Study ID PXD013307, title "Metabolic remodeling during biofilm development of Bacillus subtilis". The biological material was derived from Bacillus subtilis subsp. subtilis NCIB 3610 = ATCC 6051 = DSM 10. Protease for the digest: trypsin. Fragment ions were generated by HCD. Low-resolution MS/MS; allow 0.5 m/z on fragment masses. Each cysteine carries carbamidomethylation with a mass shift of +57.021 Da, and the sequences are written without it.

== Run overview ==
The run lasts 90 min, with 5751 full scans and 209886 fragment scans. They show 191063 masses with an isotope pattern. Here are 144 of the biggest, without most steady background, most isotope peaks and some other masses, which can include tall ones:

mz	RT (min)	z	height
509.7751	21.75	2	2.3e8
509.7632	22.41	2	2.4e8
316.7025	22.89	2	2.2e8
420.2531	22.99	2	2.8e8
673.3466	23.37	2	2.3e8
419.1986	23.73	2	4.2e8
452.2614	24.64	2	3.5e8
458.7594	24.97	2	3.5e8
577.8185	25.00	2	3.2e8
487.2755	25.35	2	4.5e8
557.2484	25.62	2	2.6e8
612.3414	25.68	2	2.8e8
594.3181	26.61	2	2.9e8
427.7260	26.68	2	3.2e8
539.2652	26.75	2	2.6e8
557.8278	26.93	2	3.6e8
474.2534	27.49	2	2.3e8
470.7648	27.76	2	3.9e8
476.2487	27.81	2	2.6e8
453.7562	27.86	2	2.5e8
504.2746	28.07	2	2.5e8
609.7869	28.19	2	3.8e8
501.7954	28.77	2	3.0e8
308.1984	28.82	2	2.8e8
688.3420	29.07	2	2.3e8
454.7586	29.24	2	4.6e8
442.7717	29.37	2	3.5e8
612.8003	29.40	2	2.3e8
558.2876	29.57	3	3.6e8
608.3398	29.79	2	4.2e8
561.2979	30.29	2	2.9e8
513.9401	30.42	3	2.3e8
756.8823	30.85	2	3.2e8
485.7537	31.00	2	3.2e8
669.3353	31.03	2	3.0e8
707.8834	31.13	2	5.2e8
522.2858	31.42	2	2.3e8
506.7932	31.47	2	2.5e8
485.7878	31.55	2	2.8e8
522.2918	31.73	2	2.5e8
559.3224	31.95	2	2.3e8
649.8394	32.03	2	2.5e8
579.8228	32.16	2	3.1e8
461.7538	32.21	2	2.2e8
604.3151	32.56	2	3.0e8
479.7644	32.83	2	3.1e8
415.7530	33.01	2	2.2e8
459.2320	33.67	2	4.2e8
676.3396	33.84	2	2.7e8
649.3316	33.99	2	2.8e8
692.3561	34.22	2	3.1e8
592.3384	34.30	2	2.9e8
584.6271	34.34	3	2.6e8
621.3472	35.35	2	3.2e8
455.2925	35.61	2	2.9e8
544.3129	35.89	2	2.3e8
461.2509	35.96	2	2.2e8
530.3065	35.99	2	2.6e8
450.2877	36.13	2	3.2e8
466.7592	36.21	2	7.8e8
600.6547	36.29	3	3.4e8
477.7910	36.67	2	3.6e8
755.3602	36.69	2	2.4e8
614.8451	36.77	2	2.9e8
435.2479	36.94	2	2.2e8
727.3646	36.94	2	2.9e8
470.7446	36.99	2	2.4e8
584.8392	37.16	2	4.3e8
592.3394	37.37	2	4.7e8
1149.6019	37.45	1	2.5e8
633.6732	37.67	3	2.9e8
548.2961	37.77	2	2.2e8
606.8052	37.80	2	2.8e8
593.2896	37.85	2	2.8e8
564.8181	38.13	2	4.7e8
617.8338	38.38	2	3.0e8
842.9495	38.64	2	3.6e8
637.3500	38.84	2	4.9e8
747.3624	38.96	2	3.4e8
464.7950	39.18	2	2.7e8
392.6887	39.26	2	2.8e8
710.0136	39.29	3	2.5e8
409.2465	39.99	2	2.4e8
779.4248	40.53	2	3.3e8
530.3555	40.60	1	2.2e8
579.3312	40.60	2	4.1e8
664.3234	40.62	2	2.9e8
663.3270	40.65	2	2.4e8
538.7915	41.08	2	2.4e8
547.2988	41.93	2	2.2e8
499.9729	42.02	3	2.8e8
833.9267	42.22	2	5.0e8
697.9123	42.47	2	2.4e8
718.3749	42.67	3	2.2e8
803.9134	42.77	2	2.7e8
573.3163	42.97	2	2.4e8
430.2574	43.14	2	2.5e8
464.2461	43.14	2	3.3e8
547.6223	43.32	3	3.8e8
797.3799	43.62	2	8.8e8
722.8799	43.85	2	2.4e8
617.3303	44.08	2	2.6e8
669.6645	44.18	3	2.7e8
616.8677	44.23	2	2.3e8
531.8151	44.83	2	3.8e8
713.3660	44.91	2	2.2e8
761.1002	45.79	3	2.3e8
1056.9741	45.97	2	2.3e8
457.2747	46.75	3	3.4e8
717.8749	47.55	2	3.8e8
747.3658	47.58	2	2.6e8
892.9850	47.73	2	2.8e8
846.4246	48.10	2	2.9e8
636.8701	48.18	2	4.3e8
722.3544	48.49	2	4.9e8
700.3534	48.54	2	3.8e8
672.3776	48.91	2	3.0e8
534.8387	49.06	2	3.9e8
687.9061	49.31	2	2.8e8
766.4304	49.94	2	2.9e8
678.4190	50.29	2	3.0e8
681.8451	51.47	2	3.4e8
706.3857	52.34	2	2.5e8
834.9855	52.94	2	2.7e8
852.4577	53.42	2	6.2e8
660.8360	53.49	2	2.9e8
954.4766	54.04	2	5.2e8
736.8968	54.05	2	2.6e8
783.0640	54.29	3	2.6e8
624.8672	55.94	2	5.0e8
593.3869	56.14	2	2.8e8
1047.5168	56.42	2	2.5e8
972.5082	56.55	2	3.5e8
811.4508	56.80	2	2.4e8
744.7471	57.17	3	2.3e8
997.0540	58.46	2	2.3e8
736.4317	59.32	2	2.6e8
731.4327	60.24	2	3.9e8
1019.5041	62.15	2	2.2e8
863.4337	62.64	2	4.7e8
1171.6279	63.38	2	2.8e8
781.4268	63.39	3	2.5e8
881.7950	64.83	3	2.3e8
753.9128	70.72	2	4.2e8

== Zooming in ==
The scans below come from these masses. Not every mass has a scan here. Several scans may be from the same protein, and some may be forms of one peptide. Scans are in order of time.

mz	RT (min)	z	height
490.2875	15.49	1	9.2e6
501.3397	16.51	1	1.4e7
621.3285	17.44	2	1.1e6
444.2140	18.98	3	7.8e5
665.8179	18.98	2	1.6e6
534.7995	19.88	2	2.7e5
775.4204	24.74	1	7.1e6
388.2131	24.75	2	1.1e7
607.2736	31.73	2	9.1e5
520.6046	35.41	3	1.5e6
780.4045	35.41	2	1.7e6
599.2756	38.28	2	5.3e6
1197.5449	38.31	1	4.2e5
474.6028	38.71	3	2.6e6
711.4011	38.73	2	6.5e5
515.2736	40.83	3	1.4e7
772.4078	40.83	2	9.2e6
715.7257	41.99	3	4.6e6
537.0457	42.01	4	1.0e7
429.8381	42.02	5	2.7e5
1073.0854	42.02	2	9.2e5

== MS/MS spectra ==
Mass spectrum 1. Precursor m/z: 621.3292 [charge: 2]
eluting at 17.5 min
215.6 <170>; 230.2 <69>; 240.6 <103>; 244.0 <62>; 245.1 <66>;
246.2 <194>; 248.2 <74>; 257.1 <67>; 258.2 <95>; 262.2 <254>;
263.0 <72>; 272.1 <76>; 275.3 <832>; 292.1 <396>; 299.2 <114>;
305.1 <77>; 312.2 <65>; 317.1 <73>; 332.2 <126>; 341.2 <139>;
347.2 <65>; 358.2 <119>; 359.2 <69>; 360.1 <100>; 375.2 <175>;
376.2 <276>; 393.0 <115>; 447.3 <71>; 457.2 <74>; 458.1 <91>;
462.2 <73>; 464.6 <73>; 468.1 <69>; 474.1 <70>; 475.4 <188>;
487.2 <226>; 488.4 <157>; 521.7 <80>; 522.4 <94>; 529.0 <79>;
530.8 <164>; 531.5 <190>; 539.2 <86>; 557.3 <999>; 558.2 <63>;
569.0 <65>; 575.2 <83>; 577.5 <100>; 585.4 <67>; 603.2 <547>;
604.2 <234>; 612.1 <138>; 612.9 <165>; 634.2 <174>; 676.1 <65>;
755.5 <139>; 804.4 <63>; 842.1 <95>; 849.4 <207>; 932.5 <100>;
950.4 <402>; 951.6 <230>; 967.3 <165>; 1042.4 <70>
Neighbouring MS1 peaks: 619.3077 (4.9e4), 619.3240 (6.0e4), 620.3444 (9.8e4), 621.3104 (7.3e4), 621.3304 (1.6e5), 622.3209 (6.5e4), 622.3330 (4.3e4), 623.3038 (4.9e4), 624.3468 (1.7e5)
Identified fragments:
* 275.3 = y2
* 487.2 = y4
* 634.2 = y5
* 849.4 = y7
* 950.4 = y8
* 292.1 = b2
* 393.0 = b3
* 755.5 = b6
* 967.3 = b8
* 257.1 = y2-18
* 258.2 = y2-17
* 932.5 = y8-18
* 375.2 = b3-18
* 376.2 = b3-17
* 462.2 = b4-18
* 612.1 = precursor-18^2+
* 951.6 = y8 isotope
Best hit: YQTSKFPDKK - high
From: Putative carbonic anhydrase YtiB (ytiB, O34872)

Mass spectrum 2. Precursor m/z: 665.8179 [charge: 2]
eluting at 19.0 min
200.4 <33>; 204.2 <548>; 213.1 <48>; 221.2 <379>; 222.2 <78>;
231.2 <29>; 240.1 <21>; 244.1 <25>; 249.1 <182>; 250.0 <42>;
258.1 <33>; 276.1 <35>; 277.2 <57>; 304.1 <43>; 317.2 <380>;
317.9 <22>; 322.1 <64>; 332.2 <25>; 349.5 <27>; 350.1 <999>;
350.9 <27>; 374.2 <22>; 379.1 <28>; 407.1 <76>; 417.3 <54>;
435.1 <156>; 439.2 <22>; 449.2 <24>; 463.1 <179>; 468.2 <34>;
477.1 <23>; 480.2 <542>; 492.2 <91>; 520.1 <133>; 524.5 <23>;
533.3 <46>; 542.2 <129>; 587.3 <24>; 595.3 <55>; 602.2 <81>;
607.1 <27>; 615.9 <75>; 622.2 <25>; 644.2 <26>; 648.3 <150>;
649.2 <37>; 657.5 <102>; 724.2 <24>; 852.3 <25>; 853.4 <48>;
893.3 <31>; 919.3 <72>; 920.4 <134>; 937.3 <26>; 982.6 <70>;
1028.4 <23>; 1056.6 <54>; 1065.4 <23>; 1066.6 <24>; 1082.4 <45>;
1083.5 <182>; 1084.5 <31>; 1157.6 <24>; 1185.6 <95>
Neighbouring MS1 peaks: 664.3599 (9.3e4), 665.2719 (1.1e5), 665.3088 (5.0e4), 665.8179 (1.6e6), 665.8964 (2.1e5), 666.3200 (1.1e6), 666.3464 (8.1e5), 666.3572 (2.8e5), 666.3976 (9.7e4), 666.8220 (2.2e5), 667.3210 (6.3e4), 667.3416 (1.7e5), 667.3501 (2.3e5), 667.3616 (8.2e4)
Identified fragments:
* 276.1 = y2
* 439.2 = y3
* 724.2 = y5
* 1082.4 = y8
* 542.2 = y8^2+
* 249.1 = b2
* 350.1 = b3
* 258.1 = y2-18
* 1065.4 = y8-17
* 231.2 = b2-18
* 332.2 = b3-18
* 221.2 = a2
* 322.1 = a3
Best hit: TFTEQREYEK - high
From: Putative carbonic anhydrase YtiB (ytiB, O34872)

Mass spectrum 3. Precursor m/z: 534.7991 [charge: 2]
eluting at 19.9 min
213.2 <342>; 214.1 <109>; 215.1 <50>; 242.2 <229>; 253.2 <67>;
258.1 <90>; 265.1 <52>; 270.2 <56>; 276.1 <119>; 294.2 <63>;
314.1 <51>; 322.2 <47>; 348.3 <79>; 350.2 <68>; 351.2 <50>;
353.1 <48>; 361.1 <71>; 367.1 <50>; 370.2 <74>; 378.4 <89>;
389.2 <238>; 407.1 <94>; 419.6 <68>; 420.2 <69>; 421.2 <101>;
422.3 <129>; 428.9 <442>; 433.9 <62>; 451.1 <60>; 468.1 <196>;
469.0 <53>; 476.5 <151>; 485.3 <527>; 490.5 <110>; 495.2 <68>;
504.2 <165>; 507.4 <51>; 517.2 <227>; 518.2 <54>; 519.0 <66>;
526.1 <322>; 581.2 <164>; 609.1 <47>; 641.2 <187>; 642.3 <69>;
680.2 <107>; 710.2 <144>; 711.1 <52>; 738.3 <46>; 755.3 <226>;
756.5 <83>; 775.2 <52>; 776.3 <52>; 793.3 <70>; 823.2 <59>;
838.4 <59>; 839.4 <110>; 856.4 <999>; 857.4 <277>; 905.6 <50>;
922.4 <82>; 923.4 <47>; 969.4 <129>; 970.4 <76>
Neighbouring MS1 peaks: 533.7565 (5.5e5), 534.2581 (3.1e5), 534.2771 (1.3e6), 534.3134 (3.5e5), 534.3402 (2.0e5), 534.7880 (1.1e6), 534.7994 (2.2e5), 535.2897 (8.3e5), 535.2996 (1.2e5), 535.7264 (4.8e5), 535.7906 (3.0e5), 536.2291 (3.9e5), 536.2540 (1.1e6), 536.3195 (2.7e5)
Identified fragments: nothing assigned
Best hit: no confident match

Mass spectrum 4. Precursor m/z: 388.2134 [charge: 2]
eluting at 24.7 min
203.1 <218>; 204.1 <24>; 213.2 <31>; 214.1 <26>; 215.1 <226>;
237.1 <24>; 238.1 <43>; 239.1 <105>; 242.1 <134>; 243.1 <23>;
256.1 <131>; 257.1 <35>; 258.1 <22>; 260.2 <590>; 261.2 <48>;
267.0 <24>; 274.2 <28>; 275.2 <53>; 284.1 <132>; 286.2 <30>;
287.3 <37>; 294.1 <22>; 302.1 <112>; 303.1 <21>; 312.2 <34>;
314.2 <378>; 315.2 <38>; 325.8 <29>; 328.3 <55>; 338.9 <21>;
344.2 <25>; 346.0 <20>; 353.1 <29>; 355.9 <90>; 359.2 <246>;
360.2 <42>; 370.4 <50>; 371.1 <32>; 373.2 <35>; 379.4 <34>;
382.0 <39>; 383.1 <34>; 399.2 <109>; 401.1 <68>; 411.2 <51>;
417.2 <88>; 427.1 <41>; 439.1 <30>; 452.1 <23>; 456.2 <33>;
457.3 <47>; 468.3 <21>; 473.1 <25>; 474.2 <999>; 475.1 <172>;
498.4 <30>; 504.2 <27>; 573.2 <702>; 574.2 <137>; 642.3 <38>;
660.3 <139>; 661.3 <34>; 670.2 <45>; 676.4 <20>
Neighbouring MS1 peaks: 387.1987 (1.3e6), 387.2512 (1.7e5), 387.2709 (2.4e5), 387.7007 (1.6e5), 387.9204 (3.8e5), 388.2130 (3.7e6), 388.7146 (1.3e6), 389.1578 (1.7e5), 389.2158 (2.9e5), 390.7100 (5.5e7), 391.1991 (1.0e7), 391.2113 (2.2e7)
Identified fragments:
* 260.2 = y2
* 359.2 = y3
* 474.2 = y4
* 573.2 = y5
* 660.3 = y6
* 203.1 = b2
* 302.1 = b3
* 417.2 = b4
* 242.1 = y2-18
* 456.2 = y4-18
* 642.3 = y6-18
* 284.1 = b3-18
* 399.2 = b4-18
* 274.2 = a3
* 360.2 = y3 isotope
* 475.1 = y4 isotope
* 574.2 = y5 isotope
* 661.3 = y6 isotope
Best hit: DSVDVIK - high
From: Putative carbonic anhydrase YtiB (ytiB, O34872)

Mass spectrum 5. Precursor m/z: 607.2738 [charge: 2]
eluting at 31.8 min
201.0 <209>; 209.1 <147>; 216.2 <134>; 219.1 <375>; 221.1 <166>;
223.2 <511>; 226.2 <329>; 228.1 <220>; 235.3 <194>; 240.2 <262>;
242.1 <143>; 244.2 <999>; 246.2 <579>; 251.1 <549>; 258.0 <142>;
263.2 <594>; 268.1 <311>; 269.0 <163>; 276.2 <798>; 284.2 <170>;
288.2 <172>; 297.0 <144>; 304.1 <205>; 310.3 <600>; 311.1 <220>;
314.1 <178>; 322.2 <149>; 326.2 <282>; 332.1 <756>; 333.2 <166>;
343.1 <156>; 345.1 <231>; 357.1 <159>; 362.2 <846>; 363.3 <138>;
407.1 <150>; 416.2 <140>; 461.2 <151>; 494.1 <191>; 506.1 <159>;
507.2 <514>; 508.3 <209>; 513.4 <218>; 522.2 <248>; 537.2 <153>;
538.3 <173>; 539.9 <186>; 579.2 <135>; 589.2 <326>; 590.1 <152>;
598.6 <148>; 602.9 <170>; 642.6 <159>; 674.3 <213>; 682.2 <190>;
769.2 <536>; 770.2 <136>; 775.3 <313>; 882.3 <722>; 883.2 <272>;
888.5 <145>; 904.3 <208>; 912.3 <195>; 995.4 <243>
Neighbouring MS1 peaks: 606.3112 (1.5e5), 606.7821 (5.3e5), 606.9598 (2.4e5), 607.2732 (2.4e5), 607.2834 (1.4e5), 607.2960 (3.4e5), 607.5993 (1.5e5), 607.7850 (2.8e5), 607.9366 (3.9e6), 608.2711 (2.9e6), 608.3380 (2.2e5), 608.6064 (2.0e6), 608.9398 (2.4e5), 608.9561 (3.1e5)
Identified fragments:
* 276.2 = y2
* 522.2 = y4
* 682.2 = y5
* 769.2 = y6
* 882.3 = y7
* 995.4 = y8
* 219.1 = b2
* 332.1 = b3
* 201.0 = b2-18
* 314.1 = b3-18
* 674.3 = b6-18
* 304.1 = a3
* 770.2 = y6 isotope
* 883.2 = y7 isotope
Best hit: M(ox)AILSCMDTR - high
From: Putative carbonic anhydrase YtiB (ytiB, O34872)

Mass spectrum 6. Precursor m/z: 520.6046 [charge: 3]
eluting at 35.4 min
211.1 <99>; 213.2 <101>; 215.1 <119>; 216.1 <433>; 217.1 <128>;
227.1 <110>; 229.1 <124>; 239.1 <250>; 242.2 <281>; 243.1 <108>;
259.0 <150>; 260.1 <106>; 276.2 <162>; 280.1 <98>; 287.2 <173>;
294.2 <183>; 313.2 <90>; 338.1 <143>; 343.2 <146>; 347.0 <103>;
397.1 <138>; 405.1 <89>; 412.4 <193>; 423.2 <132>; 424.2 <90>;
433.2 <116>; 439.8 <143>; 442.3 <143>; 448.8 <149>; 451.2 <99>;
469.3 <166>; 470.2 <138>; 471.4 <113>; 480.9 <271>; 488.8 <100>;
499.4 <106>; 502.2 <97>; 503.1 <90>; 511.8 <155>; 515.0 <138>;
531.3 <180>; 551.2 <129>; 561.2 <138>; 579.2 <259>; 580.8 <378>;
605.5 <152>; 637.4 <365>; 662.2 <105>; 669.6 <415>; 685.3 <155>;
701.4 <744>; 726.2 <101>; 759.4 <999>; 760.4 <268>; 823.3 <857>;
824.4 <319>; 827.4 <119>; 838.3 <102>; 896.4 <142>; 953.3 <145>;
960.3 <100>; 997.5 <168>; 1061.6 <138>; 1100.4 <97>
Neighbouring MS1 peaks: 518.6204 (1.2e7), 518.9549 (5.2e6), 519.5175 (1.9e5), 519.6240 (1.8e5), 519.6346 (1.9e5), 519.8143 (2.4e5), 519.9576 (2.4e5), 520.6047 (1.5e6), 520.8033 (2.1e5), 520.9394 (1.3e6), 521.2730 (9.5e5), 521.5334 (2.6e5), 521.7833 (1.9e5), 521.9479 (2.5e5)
Identified fragments:
* 579.2 = y5
* 726.2 = y6
* 823.3 = y7
* 412.4 = y7^2+
* 960.3 = y8
* 480.9 = y8^2+
* 1061.6 = y9
* 531.3 = y9^2+
* 580.8 = y10^2+
* 637.4 = y11^2+
* 701.4 = y13^2+
* 216.1 = b3
* 287.2 = b4
* 499.4 = b6
* 824.4 = y7 isotope
Best hit: SAGALVTHPFGSIM(ox)R - high
From: Putative carbonic anhydrase YtiB (ytiB, O34872)

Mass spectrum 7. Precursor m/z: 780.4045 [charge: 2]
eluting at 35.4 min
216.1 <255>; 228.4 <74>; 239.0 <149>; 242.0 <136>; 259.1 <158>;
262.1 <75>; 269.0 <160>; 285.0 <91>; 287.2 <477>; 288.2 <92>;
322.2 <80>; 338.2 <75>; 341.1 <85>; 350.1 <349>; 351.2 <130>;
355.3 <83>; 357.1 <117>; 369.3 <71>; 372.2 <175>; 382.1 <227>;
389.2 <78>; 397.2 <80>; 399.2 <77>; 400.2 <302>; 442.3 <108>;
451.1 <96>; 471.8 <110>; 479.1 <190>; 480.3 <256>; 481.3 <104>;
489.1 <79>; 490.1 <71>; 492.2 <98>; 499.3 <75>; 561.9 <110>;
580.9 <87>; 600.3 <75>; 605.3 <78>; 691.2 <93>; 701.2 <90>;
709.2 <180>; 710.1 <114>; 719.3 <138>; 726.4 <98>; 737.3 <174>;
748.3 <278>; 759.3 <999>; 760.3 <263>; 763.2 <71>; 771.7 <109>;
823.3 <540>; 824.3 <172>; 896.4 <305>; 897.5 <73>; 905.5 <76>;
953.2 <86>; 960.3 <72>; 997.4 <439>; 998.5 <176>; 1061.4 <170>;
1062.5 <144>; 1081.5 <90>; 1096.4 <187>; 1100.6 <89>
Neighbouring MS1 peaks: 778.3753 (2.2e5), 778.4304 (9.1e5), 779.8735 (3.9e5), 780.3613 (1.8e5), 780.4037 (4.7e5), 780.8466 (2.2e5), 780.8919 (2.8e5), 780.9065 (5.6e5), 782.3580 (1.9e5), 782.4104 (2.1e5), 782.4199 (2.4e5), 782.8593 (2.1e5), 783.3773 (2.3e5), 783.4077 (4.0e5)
Same neutral mass as scan 6, in a different charge state and at about the same time. Recurring here: scan 6's b3, b4, b6, y6, y7, y8, y9 and y10^2+.
Identified fragments:
* 322.2 = y2
* 726.4 = y6
* 823.3 = y7
* 960.3 = y8
* 1061.4 = y9
* 580.9 = y10^2+
* 216.1 = b3
* 287.2 = b4
* 400.2 = b5
* 499.3 = b6
* 600.3 = b7
* 737.3 = b8
* 369.3 = b8^2+
* 269.0 = b4-18
* 382.1 = b5-18
* 719.3 = b8-18
* 259.1 = a4
* 372.2 = a5
* 709.2 = y6-17 or a8
* 824.3 = y7 isotope
* 1062.5 = y9 isotope
Best hit: SAGALVTHPFGSIM(ox)R - high
From: Putative carbonic anhydrase YtiB (ytiB, O34872)

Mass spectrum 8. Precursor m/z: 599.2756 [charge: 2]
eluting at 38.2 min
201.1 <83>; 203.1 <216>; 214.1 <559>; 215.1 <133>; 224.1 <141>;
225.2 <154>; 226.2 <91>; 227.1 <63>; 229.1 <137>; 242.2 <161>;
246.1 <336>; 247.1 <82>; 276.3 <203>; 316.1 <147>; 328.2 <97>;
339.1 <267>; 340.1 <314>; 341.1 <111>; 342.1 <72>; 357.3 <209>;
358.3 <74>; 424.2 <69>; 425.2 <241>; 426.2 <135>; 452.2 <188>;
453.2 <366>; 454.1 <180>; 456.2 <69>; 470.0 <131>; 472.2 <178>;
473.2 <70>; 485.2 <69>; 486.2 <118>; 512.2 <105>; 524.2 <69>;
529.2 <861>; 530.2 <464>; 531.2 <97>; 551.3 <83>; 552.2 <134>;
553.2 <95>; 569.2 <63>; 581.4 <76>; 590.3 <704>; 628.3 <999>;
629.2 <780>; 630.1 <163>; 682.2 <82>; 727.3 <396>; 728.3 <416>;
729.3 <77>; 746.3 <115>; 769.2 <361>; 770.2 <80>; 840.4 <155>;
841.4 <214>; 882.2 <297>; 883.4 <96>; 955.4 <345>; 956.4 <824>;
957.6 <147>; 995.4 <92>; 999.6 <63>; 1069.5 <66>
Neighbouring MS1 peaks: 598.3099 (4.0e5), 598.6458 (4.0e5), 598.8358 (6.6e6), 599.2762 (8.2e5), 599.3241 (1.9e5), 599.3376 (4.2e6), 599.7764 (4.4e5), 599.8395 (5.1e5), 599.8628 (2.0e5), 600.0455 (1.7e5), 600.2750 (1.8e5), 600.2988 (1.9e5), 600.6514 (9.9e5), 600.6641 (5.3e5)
Relative to scan 5, the neutral mass is about 16.00 Da lighter. Recurring here: scan 5's y2, y5, y6, y7 and y8. Moved by the same mass: that scan's b2 to 203.1, b3 to 316.1.
Identified fragments:
* 276.3 = y2
* 682.2 = y5
* 769.2 = y6
* 882.2 = y7
* 995.4 = y8
* 203.1 = b2
* 316.1 = b3
* 590.3 = precursor-18^2+
* 770.2 = y6 isotope
* 883.4 = y7 isotope
Best hit: MAILSCMDTR - fairly high
From: Putative carbonic anhydrase YtiB (ytiB, O34872)

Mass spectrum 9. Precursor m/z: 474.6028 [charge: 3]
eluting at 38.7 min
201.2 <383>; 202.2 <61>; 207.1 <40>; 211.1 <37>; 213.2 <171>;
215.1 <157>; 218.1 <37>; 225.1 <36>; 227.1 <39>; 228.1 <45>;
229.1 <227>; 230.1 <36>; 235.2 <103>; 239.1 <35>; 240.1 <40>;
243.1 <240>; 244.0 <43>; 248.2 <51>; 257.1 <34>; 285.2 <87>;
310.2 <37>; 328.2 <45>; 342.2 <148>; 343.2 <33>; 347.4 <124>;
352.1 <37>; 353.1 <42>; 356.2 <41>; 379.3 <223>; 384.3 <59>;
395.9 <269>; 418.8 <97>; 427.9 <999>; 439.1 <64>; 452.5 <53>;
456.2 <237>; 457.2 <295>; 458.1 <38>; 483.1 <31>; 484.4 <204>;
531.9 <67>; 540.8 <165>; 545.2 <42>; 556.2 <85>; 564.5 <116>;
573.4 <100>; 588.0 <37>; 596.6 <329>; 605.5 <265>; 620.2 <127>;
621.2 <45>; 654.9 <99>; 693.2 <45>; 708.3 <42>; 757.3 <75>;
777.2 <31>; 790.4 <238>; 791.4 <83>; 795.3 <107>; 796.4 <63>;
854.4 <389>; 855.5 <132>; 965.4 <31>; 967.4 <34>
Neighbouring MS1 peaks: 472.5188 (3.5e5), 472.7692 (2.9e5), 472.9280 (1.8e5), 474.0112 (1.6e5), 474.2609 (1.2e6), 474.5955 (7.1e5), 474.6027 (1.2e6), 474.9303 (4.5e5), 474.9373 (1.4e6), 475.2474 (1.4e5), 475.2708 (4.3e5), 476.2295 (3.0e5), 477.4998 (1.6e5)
Identified fragments:
* 620.2 = y5
* 757.3 = y6
* 379.3 = y6^2+
* 854.4 = y7
* 427.9 = y7^2+
* 967.4 = y8
* 484.4 = y8^2+
* 540.8 = y9^2+
* 605.5 = y10^2+
* 654.9 = y11^2+
* 213.2 = b2
* 342.2 = b3
* 384.3 = y3-18
* 621.2 = y5 isotope
* 855.5 = y7 isotope
Best hit: LVELLPHAM(ox)NLR - high
From: Putative carbonic anhydrase YtiB (ytiB, O34872)

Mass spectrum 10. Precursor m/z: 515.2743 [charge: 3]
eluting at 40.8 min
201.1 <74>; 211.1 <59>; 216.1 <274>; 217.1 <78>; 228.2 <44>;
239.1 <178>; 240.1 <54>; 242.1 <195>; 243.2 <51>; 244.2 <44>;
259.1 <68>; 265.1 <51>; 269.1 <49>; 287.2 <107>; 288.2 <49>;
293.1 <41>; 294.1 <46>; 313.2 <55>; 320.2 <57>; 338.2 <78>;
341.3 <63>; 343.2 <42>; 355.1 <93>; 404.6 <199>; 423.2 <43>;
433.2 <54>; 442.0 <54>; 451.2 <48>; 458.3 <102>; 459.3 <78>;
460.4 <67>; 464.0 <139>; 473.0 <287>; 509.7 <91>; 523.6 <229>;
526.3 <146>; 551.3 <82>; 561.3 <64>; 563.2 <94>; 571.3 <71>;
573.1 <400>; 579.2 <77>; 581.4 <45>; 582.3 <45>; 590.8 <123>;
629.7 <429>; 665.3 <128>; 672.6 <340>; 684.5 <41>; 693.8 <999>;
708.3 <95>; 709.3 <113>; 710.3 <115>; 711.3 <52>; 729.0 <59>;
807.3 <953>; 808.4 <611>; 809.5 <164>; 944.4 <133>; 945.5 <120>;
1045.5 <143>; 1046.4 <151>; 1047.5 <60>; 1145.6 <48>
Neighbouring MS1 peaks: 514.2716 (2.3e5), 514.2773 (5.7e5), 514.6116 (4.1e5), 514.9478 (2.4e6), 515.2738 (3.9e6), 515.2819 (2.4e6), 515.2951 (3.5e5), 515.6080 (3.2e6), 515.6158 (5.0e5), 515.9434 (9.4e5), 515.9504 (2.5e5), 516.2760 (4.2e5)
Against scan 6, the neutral mass is about 15.99 Da lighter. Recurring here: scan 6's b3 and b4. Moved by the same mass, divided by the ion's charge: scan 6's y5 to 563.2, y6 to 710.3, y7 to 807.3, y7^2+ to 404.6, y8 to 944.4.
Identified fragments:
* 563.2 = y5
* 710.3 = y6
* 807.3 = y7
* 404.6 = y7^2+
* 944.4 = y8
* 473.0 = y8^2+
* 1045.5 = y9
* 523.6 = y9^2+
* 573.1 = y10^2+
* 629.7 = y11^2+
* 665.3 = y12^2+
* 693.8 = y13^2+
* 729.0 = y14^2+
* 216.1 = b3
* 287.2 = b4
* 269.1 = b4-18
* 259.1 = a4
* 711.3 = y6 isotope
* 808.4 = y7 isotope
Best hit: SAGALVTHPFGSIMR - high
From: Putative carbonic anhydrase YtiB (ytiB, O34872)

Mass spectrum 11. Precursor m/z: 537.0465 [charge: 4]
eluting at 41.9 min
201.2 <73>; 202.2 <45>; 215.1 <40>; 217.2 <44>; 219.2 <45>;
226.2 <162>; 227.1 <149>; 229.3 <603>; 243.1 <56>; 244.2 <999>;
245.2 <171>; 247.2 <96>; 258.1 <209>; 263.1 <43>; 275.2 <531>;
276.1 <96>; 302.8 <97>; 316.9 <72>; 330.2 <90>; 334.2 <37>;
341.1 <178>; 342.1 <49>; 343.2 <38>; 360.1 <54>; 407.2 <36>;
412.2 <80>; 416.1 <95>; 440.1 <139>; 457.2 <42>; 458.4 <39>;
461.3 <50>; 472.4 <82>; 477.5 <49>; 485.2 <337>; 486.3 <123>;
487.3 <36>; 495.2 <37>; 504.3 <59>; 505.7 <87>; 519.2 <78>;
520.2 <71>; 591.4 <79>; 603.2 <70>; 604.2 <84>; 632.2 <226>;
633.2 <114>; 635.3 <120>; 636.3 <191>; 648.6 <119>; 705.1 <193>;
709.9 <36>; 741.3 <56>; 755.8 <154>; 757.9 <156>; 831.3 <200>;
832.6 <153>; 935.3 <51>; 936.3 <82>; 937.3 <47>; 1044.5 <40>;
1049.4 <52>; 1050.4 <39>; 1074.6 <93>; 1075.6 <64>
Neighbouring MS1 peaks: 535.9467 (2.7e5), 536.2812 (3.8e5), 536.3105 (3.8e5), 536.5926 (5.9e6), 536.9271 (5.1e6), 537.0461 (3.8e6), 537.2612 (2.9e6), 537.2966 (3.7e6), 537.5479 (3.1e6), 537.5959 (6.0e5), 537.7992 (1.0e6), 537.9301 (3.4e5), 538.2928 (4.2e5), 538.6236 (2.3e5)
Identified fragments:
* 244.2 = y2
* 472.4 = y4
* 440.1 = y8^2+
* 1074.6 = y10
* 757.9 = y14^2+
* 505.7 = y14^3+
* 831.3 = y15^2+
* 936.3 = y17^2+
* 275.2 = b2
* 485.2 = b4
* 243.1 = b4^2+
* 632.2 = b5
* 316.9 = b5^2+
* 226.2 = y2-18
* 341.1 = y3-18
* 247.2 = a2
* 486.3 = b4 isotope
* 633.2 = b5 isotope
* 1075.6 = y10 isotope
Best hit: HHPLFPENVPVHGLVIDPK - high
From: Putative carbonic anhydrase YtiB (ytiB, O34872)

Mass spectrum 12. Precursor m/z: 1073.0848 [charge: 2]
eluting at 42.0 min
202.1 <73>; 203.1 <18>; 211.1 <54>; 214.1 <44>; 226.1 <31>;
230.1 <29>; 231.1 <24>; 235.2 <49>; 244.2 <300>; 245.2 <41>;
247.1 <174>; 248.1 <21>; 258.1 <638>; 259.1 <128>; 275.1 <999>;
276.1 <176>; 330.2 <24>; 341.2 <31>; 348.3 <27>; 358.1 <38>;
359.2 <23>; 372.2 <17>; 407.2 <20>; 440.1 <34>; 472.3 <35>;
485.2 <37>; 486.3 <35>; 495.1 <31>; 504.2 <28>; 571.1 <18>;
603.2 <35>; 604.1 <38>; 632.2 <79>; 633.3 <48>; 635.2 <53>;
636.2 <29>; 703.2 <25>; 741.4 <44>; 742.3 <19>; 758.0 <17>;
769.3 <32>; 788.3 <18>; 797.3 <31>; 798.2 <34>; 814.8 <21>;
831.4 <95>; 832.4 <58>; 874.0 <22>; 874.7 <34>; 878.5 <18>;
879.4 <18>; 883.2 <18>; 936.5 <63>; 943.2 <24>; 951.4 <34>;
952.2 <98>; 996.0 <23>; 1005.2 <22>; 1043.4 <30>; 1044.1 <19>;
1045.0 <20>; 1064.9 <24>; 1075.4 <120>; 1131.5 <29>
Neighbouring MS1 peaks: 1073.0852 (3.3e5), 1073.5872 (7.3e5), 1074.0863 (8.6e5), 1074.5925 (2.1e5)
The same neutral mass as scan 11, in a different charge state and at about the same time. Recurring here: scan 11's b2, b4, b5, y2, y4 and y15^2+.
Identified fragments:
* 244.2 = y2
* 472.3 = y4
* 741.4 = y7
* 878.5 = y8
* 831.4 = y15^2+
* 275.1 = b2
* 485.2 = b4
* 632.2 = b5
* 226.1 = y2-18
* 341.2 = y3-18
* 247.1 = a2
* 742.3 = y7 isotope
Best hit: HHPLFPENVPVHGLVIDPK - high
From: Putative carbonic anhydrase YtiB (ytiB, O34872)

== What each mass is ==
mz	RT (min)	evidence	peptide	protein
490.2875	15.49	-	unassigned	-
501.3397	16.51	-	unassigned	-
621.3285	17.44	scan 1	YQTSKFPDKK	ytiB
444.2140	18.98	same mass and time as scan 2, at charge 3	TFTEQREYEK	ytiB
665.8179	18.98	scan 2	TFTEQREYEK	ytiB
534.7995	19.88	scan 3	unassigned	-
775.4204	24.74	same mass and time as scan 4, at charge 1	DSVDVIK	ytiB
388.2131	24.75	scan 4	DSVDVIK	ytiB
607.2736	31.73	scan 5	M(ox)AILSCMDTR	ytiB
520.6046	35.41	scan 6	SAGALVTHPFGSIM(ox)R	ytiB
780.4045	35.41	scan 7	SAGALVTHPFGSIM(ox)R	ytiB
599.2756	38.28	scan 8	MAILSCMDTR	ytiB
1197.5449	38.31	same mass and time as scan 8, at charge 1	MAILSCMDTR	ytiB
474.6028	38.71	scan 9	LVELLPHAM(ox)NLR	ytiB
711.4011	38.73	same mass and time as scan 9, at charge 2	LVELLPHAM(ox)NLR	ytiB
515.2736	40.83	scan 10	SAGALVTHPFGSIMR	ytiB
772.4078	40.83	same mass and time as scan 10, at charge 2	SAGALVTHPFGSIMR	ytiB
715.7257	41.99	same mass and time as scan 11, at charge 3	HHPLFPENVPVHGLVIDPK	ytiB
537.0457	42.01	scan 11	HHPLFPENVPVHGLVIDPK	ytiB
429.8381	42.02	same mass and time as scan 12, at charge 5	HHPLFPENVPVHGLVIDPK	ytiB
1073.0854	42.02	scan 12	HHPLFPENVPVHGLVIDPK	ytiB

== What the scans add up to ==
- Scans 1, 2, 4, 5, 6, 7, 8, 9, 10, 11 and 12: 7 peptides of Putative carbonic anhydrase YtiB (ytiB, O34872). These scans cover residues 13-54, 63-77 and 149-174 of its 187 residues.